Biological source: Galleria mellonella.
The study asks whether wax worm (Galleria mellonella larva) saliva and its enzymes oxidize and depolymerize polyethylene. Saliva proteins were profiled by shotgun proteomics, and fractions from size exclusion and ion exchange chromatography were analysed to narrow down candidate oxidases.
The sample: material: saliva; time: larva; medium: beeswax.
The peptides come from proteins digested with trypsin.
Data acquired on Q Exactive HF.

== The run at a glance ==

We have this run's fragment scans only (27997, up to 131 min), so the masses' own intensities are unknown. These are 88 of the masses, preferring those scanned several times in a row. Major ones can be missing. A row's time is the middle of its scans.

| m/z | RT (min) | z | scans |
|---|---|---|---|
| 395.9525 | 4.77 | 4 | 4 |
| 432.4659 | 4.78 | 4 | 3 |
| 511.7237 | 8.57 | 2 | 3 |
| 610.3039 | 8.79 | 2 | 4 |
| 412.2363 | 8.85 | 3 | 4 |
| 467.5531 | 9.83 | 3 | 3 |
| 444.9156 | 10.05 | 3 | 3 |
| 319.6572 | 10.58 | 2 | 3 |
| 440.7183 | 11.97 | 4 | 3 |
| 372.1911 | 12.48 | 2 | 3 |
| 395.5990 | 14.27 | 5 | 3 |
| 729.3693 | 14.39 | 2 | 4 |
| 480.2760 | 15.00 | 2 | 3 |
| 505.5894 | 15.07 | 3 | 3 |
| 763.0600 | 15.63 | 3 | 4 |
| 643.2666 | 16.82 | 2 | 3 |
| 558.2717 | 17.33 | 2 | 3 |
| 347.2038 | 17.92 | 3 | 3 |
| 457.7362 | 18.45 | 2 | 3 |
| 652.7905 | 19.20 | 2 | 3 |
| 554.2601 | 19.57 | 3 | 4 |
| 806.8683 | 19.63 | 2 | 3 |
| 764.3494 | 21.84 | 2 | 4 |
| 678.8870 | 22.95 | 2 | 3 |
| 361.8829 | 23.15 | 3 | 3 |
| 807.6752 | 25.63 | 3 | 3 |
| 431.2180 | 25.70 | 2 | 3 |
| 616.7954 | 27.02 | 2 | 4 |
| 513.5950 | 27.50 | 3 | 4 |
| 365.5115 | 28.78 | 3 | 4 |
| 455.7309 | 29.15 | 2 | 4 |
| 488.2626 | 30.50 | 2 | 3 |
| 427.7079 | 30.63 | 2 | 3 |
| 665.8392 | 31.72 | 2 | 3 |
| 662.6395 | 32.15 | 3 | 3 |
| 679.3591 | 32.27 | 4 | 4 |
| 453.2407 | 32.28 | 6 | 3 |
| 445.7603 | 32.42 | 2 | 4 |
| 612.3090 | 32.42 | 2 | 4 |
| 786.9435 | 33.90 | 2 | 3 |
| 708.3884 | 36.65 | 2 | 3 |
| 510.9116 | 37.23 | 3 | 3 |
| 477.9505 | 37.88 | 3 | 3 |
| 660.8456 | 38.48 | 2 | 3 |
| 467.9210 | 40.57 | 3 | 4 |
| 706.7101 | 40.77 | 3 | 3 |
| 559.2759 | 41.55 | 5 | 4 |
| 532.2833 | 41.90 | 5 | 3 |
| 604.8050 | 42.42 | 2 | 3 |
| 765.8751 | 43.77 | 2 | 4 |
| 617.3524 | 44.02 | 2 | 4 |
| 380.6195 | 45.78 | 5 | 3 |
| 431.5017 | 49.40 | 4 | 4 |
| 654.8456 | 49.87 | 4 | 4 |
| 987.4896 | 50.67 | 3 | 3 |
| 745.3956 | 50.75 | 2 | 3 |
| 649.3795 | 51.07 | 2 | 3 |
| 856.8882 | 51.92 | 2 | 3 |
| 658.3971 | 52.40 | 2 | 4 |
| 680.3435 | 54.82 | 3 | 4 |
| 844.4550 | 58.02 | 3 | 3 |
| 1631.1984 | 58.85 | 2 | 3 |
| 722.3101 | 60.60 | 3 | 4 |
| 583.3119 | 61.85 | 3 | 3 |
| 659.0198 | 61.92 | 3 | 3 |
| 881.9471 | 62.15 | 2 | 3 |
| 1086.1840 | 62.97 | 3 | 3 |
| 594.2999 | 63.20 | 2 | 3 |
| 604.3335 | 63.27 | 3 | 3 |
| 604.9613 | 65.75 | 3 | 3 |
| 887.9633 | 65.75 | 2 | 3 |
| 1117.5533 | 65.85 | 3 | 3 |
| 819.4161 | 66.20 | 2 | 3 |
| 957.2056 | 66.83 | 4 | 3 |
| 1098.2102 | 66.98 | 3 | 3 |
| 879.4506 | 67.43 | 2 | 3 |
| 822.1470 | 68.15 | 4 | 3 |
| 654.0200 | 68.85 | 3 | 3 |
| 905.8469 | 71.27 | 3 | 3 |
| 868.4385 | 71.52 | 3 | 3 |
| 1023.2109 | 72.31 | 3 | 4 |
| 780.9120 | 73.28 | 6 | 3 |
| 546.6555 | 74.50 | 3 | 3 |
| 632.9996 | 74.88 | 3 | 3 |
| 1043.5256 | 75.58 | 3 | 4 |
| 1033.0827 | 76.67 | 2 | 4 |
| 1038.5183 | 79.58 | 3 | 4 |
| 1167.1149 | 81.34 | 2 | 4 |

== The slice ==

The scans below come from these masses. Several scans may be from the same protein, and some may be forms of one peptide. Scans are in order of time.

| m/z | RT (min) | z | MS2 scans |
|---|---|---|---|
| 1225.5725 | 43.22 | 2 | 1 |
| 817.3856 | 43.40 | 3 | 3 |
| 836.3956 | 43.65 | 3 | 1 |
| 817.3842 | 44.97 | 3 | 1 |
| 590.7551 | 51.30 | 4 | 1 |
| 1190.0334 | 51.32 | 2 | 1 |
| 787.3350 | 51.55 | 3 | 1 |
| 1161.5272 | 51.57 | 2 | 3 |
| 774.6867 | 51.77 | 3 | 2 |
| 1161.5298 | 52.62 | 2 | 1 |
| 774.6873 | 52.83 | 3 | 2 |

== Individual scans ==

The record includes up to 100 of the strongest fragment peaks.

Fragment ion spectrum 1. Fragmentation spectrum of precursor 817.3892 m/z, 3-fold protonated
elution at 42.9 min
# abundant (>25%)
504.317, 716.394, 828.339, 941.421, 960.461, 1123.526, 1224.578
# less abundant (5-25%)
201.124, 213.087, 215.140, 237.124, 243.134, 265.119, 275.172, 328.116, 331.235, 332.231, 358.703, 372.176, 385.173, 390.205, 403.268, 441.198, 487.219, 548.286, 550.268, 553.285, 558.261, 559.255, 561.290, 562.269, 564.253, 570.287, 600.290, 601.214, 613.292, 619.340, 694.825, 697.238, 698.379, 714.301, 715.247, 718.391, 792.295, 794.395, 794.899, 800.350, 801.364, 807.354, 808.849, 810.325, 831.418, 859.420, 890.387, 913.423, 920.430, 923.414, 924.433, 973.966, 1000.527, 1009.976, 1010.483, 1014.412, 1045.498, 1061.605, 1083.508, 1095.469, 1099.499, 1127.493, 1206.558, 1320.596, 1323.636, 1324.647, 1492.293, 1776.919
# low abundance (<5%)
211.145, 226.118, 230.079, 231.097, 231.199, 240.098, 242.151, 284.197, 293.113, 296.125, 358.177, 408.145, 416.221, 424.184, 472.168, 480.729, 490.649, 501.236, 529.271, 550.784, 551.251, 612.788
Assignments:
y7: 716.394
y11: 1224.578
b10: 941.421
y9: 960.461
y10: 1123.526
y5: 504.317
b9: 828.339
b11: 1127.493
y8: 831.418
internal TY-CO: 237.124
b10-H2O: 923.414
y12 isotope: 1324.647
y7++: 358.703
y12: 1323.636
internal PDTAGK: 570.287
b9-H2O: 810.325
a10: 913.423
y17-H2O++: 924.433
y10++: 562.269
internal PD: 213.087
a11: 1099.499
b4: 441.198
y3: 332.231
internal PDDSGE: 601.214
y4: 403.268
y6: 619.340
internal VT: 201.124
internal PDD: 328.116
internal WVTY: 550.268
y11-H2O: 1206.558
internal PDTA: 385.173
internal TY: 265.119
y7-H2O: 698.379
b7: 714.301
internal PDDSG: 472.168
y11++: 612.788
y9++: 480.729
internal YE: 293.113
y8++: 416.221
b2: 211.145
Possible sequences:
1. LPDDSGEGGLWVTYEDPDTAGKK, probability 0.98
Protein: Chitinase-like protein EN03 isoform X1 (LOC113519442, A0A6J1X3D8)

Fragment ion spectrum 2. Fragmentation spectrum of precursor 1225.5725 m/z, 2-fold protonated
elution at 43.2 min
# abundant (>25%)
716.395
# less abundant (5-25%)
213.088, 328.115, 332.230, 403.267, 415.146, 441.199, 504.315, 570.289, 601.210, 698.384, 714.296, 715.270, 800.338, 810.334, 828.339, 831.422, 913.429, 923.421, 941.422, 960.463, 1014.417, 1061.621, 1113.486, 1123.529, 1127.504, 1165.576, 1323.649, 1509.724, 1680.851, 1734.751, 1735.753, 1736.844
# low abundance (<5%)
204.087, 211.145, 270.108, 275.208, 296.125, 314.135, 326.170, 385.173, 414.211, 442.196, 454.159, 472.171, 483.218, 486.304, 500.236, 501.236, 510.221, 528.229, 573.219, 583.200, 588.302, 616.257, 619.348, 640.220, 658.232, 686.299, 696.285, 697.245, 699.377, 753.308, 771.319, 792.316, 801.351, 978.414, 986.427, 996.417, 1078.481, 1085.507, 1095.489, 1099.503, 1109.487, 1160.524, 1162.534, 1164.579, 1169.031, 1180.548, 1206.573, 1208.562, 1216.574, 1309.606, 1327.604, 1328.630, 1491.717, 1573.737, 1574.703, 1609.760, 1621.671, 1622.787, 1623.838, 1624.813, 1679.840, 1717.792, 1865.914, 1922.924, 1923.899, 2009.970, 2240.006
The same neutral mass as scan 1, at another charge and at about the same time. The peaks in common include scan 1's y4, y5, y6, y7, y8, y9, y10 and y12.
Assignments:
y7: 716.395
y5: 504.315
y13: 1509.724
y12: 1323.649
y10: 1123.529
b9: 828.339
y8: 831.422
internal PDD: 328.115
y16: 1736.844
b10: 941.422
internal PDTAGK: 570.289
y9: 960.463
y3: 332.230
b7: 714.296
a10: 913.429
b16 isotope: 1735.753
b9-H2O: 810.334
internal PDDSGE: 601.210
b11: 1127.504
y4: 403.267
a9: 800.338
b16: 1734.751
y7-H2O: 698.384
b4: 441.199
internal PD: 213.088
internal PDDS: 415.146
y15 isotope: 1680.851
b10-H2O: 923.421
y22++: 1169.031
b12-H2O: 1208.562
a7: 686.299
precursor-H2O++: 1216.574
y18: 1922.924
b11-H2O: 1109.487
a11: 1099.503
internal PDDSG: 472.171
y15: 1679.840
y2: 275.208
internal PDTAG: 442.196
b5: 528.229
y11-H2O: 1206.573
b8: 771.319
internal PDT: 314.135
internal PDTA: 385.173
y13-H2O: 1491.717
b13-H2O: 1309.606
b3: 326.170
y22-NH3++: 1160.524
internal PDT-H2O: 296.125
y5-H2O: 486.304
b7-H2O: 696.285
internal GGLW: 414.211
b2: 211.145
y6: 619.348
a5: 500.236
b8-H2O: 753.308
y21: 2240.006
b5-H2O: 510.221
Possible sequences:
1. LPDDSGEGGLWVTYEDPDTAGKK, probability 0.99
Protein: Chitinase-like protein EN03 isoform X1 (LOC113519442, A0A6J1X3D8)

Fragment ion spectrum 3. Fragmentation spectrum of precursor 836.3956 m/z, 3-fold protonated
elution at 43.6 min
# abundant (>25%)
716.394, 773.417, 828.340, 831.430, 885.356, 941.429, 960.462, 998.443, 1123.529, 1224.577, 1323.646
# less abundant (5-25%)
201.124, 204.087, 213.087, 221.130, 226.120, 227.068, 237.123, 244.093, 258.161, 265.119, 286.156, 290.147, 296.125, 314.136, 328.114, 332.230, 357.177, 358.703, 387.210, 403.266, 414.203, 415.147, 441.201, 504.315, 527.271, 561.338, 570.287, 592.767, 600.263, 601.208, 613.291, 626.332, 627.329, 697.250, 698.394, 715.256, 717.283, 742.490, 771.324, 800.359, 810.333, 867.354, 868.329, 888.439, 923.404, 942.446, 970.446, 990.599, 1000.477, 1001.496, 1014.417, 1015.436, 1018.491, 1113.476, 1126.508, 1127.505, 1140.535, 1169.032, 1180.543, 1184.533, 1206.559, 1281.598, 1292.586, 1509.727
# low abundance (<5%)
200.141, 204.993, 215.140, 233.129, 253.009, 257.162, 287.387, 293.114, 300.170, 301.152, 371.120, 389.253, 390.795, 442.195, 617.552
Relative to scan 1, this peptide measures about 57.02 Da heavier. The peaks in common include that scan's y5, y7, y7++, y8, y9, y10, y11 and y12. Moved by the same mass: that scan's b7 to 771.324, b9 to 885.356, b10 to 998.443, b11 to 1184.533.
Assignments:
y7: 716.394
y11: 1224.577
b10: 998.443
b9: 885.356
b8: 828.340
y10: 1123.529
y8: 831.430
y9: 960.462
y12: 1323.646
internal TY-CO: 237.123
y5: 504.315
a10: 970.446
y9-H2O: 942.446
y13: 1509.727
b7: 771.324
internal TY: 265.119
internal PDTAGK: 570.287
y22++: 1169.032
internal PDDSGE: 601.208
internal VT: 201.124
internal PDT-H2O: 296.125
internal PDD: 328.114
internal WV: 286.156
b11: 1184.533
b8-H2O: 810.333
y3: 332.230
internal PD: 213.087
y7++: 358.703
b9-H2O: 867.354
internal PDT: 314.136
y11-H2O: 1206.559
internal WV-CO: 258.161
internal PDDS: 415.147
internal GEG: 244.093
y4: 403.266
internal EGGL: 357.177
internal PDTAG: 442.195
internal LW: 300.170
internal AGK: 257.162
internal YE: 293.114
Possible sequences:
1. (cam)-LPDDSGEGGLWVTYEDPDTAGKK, probability 0.70
2. another sequence or form, probability 0.30
Protein: Chitinase-like protein EN03 isoform X1 (LOC113519442, A0A6J1X3D8), if the peptide is right

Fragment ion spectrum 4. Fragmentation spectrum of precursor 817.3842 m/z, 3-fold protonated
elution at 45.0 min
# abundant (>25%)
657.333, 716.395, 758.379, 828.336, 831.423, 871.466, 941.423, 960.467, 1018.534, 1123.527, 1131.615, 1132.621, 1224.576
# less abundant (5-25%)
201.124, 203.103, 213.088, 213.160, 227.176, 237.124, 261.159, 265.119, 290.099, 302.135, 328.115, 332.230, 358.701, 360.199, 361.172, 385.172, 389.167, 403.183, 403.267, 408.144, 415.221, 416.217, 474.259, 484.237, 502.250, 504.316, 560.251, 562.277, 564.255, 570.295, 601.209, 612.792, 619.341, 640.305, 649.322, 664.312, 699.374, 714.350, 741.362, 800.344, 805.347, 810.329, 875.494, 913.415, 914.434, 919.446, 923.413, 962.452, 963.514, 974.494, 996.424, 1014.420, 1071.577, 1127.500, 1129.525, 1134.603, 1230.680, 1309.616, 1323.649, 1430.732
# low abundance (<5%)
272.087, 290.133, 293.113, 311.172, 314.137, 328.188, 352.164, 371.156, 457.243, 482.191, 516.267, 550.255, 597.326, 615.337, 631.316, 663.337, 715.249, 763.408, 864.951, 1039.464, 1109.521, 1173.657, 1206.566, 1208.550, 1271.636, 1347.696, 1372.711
The same neutral mass as scan 2, at another charge, but 2 min later. The peaks in common include scan 2's y4, y5, y6, y7, y8, y9, y10 and y12.
Assignments:
y7: 716.395
y11: 1224.576
b10: 941.423
y10: 1123.527
b9: 828.336
y9: 960.467
y8: 831.423
b11: 1127.500
y5: 504.316
y12: 1323.649
internal PDD: 328.115
b9-H2O: 810.329
a9: 800.344
y3: 332.230
y4: 403.267
internal PDDSGE: 601.209
y7++: 358.701
b10-H2O: 923.413
b13-H2O: 1309.616
y6: 619.341
internal PDTA: 385.172
internal YED: 408.144
y11++: 612.792
y8++: 416.217
y7-NH3: 699.374
y11-H2O: 1206.566
internal PDT: 314.137
Possible sequences:
1. LPDDSGEGGLWVTYEDPDTAGKK, probability 0.99
Protein: Chitinase-like protein EN03 isoform X1 (LOC113519442, A0A6J1X3D8)

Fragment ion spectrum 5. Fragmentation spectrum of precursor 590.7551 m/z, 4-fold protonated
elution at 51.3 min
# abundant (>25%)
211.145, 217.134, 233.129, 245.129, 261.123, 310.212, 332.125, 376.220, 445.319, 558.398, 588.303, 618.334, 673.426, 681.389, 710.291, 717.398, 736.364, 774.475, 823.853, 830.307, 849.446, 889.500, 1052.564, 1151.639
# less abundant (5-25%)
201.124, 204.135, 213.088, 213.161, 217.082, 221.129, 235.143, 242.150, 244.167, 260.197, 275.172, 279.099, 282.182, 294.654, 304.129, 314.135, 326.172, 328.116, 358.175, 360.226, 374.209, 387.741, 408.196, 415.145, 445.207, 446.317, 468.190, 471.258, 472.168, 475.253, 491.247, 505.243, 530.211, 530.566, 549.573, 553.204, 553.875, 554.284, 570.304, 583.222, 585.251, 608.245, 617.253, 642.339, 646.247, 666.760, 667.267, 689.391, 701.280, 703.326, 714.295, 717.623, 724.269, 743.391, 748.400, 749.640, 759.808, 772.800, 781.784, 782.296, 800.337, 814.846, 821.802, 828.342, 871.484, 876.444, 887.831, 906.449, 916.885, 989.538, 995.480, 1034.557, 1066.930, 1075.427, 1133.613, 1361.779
Relative to scan 2, this peptide measures about 90.14 Da lighter. The peaks in common include that scan's b2, b3, b7 and b9.
Assignments:
y6: 588.303
b2: 211.145
y4: 376.220
y12++: 710.291
y15++: 823.853
internal PDD: 328.116
y2: 204.135
y12-H2O++: 701.280
y11-H2O++: 608.245
y11++: 617.253
b3: 326.172
y3: 275.172
y7: 703.326
internal PDDSG: 472.168
y5: 491.247
y17++: 916.885
y6++: 294.654
b6: 585.251
y20-NH3++: 1066.930
internal PDT: 314.135
b9: 828.342
internal PDDS: 415.145
b7: 714.295
y15-H2O++: 814.846
y20++: 1075.427
Possible sequences:
1. LPDDSGEGGLWVTYEDPDTAGK with a calcium ion in place of two protons (+37.947 Da) (unlocalised), probability 0.90
Protein: Chitinase-like protein EN03 isoform X1 (LOC113519442, A0A6J1X3D8)

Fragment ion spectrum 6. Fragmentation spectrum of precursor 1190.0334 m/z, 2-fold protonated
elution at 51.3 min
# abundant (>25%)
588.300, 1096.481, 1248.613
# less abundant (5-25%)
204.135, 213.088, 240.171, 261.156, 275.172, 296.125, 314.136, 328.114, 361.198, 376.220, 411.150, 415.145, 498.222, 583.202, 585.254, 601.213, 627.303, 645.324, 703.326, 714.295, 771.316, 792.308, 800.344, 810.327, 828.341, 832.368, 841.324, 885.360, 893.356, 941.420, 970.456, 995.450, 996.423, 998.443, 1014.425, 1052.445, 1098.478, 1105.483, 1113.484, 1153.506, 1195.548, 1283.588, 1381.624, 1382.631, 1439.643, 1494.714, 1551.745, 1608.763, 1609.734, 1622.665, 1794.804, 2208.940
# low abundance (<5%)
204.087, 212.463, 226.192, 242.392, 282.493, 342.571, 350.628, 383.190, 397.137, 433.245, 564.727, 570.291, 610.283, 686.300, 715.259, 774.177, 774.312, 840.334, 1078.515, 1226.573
Relative to scan 5, the neutral mass is about 19.06 Da heavier. Recurring here: scan 5's y2, y3, y4, y6 and y7.
Assignments:
y6: 588.300
y10: 1096.481
y11: 1195.548
b10: 998.443
y7: 703.326
b8: 828.341
y12 isotope: 1382.631
y4: 376.220
y15: 1608.763
y12: 1381.624
internal PDD: 328.114
b9: 885.360
y3: 275.172
b7: 771.316
y8: 832.368
b5: 585.254
internal PDDSGE: 601.213
y2: 204.135
a8: 800.344
y18++: 941.420
b12: 1283.588
internal PDDS: 415.145
y17: 1794.804
internal PD: 213.088
y14: 1551.745
b4: 498.222
y13: 1494.714
b8-H2O: 810.327
internal PDT: 314.136
y21: 2208.940
internal PDT-H2O: 296.125
a2: 240.171
y6-H2O: 570.291
b3: 383.190
y7-NH3: 686.300
Possible sequences:
1. (cam)-LPDDSGEGGLWVTYEDPDTAGK, probability 0.85
2. another sequence or form, probability 0.15
Protein: Chitinase-like protein EN03 isoform X1 (LOC113519442, A0A6J1X3D8)

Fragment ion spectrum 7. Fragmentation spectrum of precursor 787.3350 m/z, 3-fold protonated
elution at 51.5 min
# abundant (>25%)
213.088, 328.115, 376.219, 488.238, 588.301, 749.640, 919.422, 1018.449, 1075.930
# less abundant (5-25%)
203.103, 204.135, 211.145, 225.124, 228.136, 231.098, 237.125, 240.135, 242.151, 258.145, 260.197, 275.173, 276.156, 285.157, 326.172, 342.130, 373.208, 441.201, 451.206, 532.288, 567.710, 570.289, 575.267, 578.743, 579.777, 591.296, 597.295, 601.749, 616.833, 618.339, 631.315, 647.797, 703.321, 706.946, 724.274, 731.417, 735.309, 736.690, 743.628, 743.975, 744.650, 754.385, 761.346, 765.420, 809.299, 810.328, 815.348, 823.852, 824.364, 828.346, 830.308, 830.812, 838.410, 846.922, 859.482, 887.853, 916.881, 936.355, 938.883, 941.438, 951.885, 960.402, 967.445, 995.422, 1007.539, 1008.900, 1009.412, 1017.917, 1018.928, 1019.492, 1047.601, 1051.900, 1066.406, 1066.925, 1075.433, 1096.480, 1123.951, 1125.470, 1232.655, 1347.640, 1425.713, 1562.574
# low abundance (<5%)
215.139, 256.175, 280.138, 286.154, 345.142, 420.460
The same neutral mass as scan 5, in a different charge state and at about the same time. Shared peaks include that scan's y2, y3, y4, y6, y7, y15++, y17++ and y20++.
Assignments:
y6: 588.301
y21+++: 749.640
y20++ isotope: 1075.930
y4: 376.219
internal PDD: 328.115
y18++: 960.402
y3: 275.173
y20++: 1075.433
y19-NH3++: 1009.412
y6-H2O: 570.289
y17++: 916.881
y2: 204.135
y20-NH3++: 1066.925
y15++: 823.852
b2: 211.145
y19++: 1017.917
y3-NH3: 258.145
b9: 828.346
y20-H2O++: 1066.406
y7: 703.321
y21++: 1123.951
y18-NH3++: 951.885
y15-NH3++: 815.348
b10: 941.438
b9-H2O: 810.328
y19-H2O++: 1008.900
b4: 441.201
y10++: 567.710
internal GGL: 228.136
y5-H2O++: 237.125
b3: 326.172
internal DTAG: 345.142
Possible sequences:
1. LPDDSGEGGLWVTYEDPDTAGK plus a calcium ion in place of two protons (+37.947 Da), site not determined, probability 0.90
Protein: Chitinase-like protein EN03 isoform X1 (LOC113519442, A0A6J1X3D8)

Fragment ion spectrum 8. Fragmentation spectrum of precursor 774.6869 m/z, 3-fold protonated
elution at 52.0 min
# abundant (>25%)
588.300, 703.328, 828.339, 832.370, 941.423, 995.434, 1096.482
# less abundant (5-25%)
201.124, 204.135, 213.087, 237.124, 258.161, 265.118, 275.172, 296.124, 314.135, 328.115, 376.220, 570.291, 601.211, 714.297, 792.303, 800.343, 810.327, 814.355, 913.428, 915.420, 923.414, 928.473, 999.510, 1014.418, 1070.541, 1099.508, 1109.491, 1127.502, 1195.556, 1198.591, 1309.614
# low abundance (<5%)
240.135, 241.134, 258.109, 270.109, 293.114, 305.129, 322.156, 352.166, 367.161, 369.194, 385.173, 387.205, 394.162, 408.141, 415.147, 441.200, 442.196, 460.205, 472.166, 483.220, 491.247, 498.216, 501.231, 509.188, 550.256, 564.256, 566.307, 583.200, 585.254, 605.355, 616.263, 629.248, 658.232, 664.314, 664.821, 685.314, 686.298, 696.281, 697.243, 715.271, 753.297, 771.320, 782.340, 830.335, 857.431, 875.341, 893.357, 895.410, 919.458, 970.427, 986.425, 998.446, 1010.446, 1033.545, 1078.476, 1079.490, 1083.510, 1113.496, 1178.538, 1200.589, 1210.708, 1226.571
Compared with scan 6, this peptide measures about 57.01 Da lighter. The peaks in common include scan 6's y2, y3, y4, y6, y7, y8, y10 and y11. Moved by the same mass: that scan's b4 to 441.200, b7 to 714.297, b8 to 771.320, b9 to 828.339, b10 to 941.423.
Assignments:
y6: 588.300
b10: 941.423
y10: 1096.482
y8: 832.370
y9: 995.434
b9: 828.339
y7: 703.328
y5-H2O++: 237.124
b11: 1127.502
y4: 376.220
a10: 913.428
b10-H2O: 923.414
internal TY: 265.118
y2: 204.135
a9: 800.343
internal PDDSGE: 601.211
y3: 275.172
internal PD: 213.087
y11: 1195.556
b9-H2O: 810.327
internal PDD: 328.115
y6-H2O: 570.291
a11: 1099.508
y8-H2O: 814.355
internal PDT-H2O: 296.124
b11-H2O: 1109.491
b7: 714.297
internal PDT: 314.135
b13-H2O: 1309.614
internal VT: 201.124
internal PDTA: 385.173
internal YED: 408.141
y5: 491.247
y7++: 352.166
internal PDDS: 415.147
y7-NH3: 686.298
y10-H2O: 1078.476
internal YE: 293.114
b12: 1226.571
internal WVT: 387.205
internal WVT-H2O: 369.194
b4: 441.200
y7-H2O: 685.314
internal TYE: 394.162
b8: 771.320
internal PDTAG: 442.196
y9++: 498.216
b7-H2O: 696.281
b6: 585.254
internal PDDSG: 472.166
internal TYED: 509.188
Possible sequences:
1. LPDDSGEGGLWVTYEDPDTAGK, probability 0.99
Protein: Chitinase-like protein EN03 isoform X1 (LOC113519442, A0A6J1X3D8)

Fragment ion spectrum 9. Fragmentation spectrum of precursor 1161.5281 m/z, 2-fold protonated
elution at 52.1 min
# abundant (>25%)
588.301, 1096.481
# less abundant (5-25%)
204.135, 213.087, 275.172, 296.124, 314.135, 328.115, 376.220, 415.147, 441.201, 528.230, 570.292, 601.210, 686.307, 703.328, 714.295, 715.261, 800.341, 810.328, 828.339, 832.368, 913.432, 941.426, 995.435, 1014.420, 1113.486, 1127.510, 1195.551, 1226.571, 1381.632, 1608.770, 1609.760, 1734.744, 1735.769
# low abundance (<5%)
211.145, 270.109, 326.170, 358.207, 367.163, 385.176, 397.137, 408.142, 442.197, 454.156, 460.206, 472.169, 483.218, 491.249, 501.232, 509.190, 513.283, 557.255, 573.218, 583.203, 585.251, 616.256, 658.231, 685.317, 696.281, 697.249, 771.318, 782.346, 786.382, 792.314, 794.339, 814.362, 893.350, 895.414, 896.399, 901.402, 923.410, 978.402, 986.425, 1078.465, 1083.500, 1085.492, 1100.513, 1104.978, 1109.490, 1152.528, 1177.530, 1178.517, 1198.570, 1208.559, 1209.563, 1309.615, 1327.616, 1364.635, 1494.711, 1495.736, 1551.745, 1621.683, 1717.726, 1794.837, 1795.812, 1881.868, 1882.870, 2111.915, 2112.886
The same neutral mass as scan 8, in a different charge state and at about the same time. The peaks in common include that scan's y4, y5, y6, y7, y8, y9, y10 and y11.
Assignments:
y6: 588.301
y10: 1096.481
y11: 1195.551
y12: 1381.632
y4: 376.220
y7: 703.328
y9: 995.435
b9: 828.339
internal PDD: 328.115
y8: 832.368
y2: 204.135
y3: 275.172
internal PDDSGE: 601.210
b10: 941.426
y15 isotope: 1609.760
internal PD: 213.087
b12: 1226.571
b7: 714.295
y15: 1608.770
y6-H2O: 570.292
a10: 913.432
b11: 1127.510
b4: 441.201
a9: 800.341
internal PDDS: 415.147
b9-H2O: 810.328
b16: 1734.744
b5: 528.230
y7-NH3: 686.307
internal PDT-H2O: 296.124
internal PDT: 314.135
b10-H2O: 923.410
b3: 326.170
y14: 1551.745
y21++: 1104.978
y10-H2O: 1078.465
y5: 491.249
b7-H2O: 696.281
y17: 1794.837
internal PDTA: 385.176
a12: 1198.570
y18 isotope: 1882.870
internal TYED: 509.190
internal PDDSG: 472.169
precursor-H2O++: 1152.528
b8: 771.318
internal PDTAG: 442.197
b12-H2O isotope: 1209.563
b12-H2O: 1208.559
b11-H2O: 1109.490
b6: 585.251
y13: 1494.711
y18: 1881.868
y7-H2O: 685.317
a6: 557.255
y8-H2O: 814.362
y9-NH3: 978.402
y20: 2111.915
b13-H2O: 1309.615
b13: 1327.616
internal YED: 408.142
y11-NH3: 1178.517
y11-H2O: 1177.530
y4-H2O: 358.207
b2: 211.145
Possible sequences:
1. LPDDSGEGGLWVTYEDPDTAGK, probability 0.99
Protein: Chitinase-like protein EN03 isoform X1 (LOC113519442, A0A6J1X3D8)

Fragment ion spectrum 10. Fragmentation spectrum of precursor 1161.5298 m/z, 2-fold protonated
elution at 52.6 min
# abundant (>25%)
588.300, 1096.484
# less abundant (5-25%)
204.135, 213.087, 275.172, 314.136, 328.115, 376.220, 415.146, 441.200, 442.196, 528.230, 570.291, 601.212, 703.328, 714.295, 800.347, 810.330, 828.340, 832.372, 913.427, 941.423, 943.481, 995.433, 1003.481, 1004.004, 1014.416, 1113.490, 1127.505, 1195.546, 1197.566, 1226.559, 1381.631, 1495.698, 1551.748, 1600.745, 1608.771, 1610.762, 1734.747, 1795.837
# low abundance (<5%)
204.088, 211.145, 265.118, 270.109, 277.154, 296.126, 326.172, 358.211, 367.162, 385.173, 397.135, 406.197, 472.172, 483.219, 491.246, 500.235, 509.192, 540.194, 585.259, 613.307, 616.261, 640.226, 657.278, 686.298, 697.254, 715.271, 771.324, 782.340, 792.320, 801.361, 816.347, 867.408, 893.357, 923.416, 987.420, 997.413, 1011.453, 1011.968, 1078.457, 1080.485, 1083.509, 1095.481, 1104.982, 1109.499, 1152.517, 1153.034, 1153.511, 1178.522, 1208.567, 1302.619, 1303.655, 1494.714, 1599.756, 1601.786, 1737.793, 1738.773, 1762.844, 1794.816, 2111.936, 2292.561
Same precursor as scan 9. Shared peaks include that scan's y10, y11, y12, y13, y14, y15, y17 and y21++.
Assignments:
y6: 588.300
y10: 1096.484
y11: 1195.546
y12: 1381.631
y4: 376.220
b9: 828.340
internal PDD: 328.115
y9: 995.433
y7: 703.328
y8: 832.372
b7: 714.295
a10: 913.427
y15: 1608.771
internal PDDSGE: 601.212
y3: 275.172
y2: 204.135
b10: 941.423
internal PD: 213.087
b12: 1226.559
a9: 800.347
b4: 441.200
y6-H2O: 570.291
b11: 1127.505
b16: 1734.747
b9-H2O: 810.330
internal PDDS: 415.146
y14: 1551.748
internal PDT: 314.136
internal PDTAG: 442.196
b5: 528.230
y17: 1794.816
y7-NH3: 686.298
b11-H2O: 1109.499
internal PDT-H2O: 296.126
y21++: 1104.982
y16: 1737.793
b10-H2O: 923.416
b3: 326.172
y13: 1494.714
y11-NH3: 1178.522
internal PDTA: 385.173
b2: 211.145
b12-H2O: 1208.567
precursor-H2O++: 1152.517
b8: 771.324
b6: 585.259
y5: 491.246
internal TYED: 509.192
a5: 500.235
internal TY: 265.118
internal PDDSG: 472.172
y4-H2O: 358.211
Possible sequences:
1. LPDDSGEGGLWVTYEDPDTAGK, probability 0.99
Protein: Chitinase-like protein EN03 isoform X1 (LOC113519442, A0A6J1X3D8)

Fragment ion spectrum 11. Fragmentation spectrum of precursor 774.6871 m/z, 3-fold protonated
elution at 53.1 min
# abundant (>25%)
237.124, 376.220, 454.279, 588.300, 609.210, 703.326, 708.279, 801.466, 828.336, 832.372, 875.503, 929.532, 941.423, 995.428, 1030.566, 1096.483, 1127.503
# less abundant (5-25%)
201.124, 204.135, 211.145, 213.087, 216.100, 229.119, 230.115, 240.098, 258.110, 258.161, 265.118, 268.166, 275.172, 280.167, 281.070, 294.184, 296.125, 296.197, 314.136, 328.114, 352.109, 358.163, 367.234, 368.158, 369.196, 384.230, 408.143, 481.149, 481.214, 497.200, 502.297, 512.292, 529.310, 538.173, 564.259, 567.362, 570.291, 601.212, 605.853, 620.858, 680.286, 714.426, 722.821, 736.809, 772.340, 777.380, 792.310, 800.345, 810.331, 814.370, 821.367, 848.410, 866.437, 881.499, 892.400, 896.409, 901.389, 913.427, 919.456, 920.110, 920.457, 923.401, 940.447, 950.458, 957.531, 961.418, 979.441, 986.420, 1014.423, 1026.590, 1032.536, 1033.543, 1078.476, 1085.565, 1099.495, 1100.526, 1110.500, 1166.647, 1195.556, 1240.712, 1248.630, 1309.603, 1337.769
Same precursor as scan 8. Shared peaks include that scan's y3, y4, y6, y7, y8, y9, y10 and y11.
Assignments:
y6: 588.300
b10: 941.423
y10: 1096.483
y8: 832.372
y7: 703.326
y9: 995.428
b9: 828.336
b11: 1127.503
y4: 376.220
y5-H2O++: 237.124
a10: 913.427
y11: 1195.556
b9-H2O: 810.331
y3: 275.172
internal PDDSGE: 601.212
internal PDD: 328.114
internal PDT: 314.136
y6-H2O: 570.291
internal PDT-H2O: 296.125
b13-H2O: 1309.603
internal YED: 408.143
y2: 204.135
internal TAG: 230.115
b2: 211.145
a9: 800.345
y10-H2O: 1078.476
Possible sequences:
1. LPDDSGEGGLWVTYEDPDTAGK, probability 0.99
Protein: Chitinase-like protein EN03 isoform X1 (LOC113519442, A0A6J1X3D8)

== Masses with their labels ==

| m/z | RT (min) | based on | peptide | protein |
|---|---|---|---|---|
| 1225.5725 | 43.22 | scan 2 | LPDDSGEGGLWVTYEDPDTAGKK | Chitinase-like protein EN03 isoform X1 (A0A6J1X3D8) |
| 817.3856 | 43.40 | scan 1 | LPDDSGEGGLWVTYEDPDTAGKK | Chitinase-like protein EN03 isoform X1 (A0A6J1X3D8) |
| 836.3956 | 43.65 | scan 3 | (cam)-LPDDSGEGGLWVTYEDPDTAGKK (uncertain) | Chitinase-like protein EN03 isoform X1 (A0A6J1X3D8), if the peptide is right |
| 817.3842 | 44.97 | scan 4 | LPDDSGEGGLWVTYEDPDTAGKK | Chitinase-like protein EN03 isoform X1 (A0A6J1X3D8) |
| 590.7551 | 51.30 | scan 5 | LPDDSGEGGLWVTYEDPDTAGK with a calcium ion in place of two protons (+37.947 Da); the site is not settled | Chitinase-like protein EN03 isoform X1 (A0A6J1X3D8) |
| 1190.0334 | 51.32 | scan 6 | (cam)-LPDDSGEGGLWVTYEDPDTAGK | Chitinase-like protein EN03 isoform X1 (A0A6J1X3D8) |
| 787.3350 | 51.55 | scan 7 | LPDDSGEGGLWVTYEDPDTAGK, carrying a calcium ion in place of two protons (+37.947 Da) at an undetermined site | Chitinase-like protein EN03 isoform X1 (A0A6J1X3D8) |
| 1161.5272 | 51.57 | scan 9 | LPDDSGEGGLWVTYEDPDTAGK | Chitinase-like protein EN03 isoform X1 (A0A6J1X3D8) |
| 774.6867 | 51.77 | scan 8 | LPDDSGEGGLWVTYEDPDTAGK | Chitinase-like protein EN03 isoform X1 (A0A6J1X3D8) |
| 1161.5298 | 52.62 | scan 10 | LPDDSGEGGLWVTYEDPDTAGK | Chitinase-like protein EN03 isoform X1 (A0A6J1X3D8) |
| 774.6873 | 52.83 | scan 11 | LPDDSGEGGLWVTYEDPDTAGK | Chitinase-like protein EN03 isoform X1 (A0A6J1X3D8) |

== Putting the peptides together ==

- Scans 1, 2, 4, 5, 6, 7, 8, 9, 10 and 11: 2 peptides of Chitinase-like protein EN03 isoform X1 (LOC113519442, A0A6J1X3D8). These scans cover residues 379-401 of its 443 residues. Scan 3 may belong here too.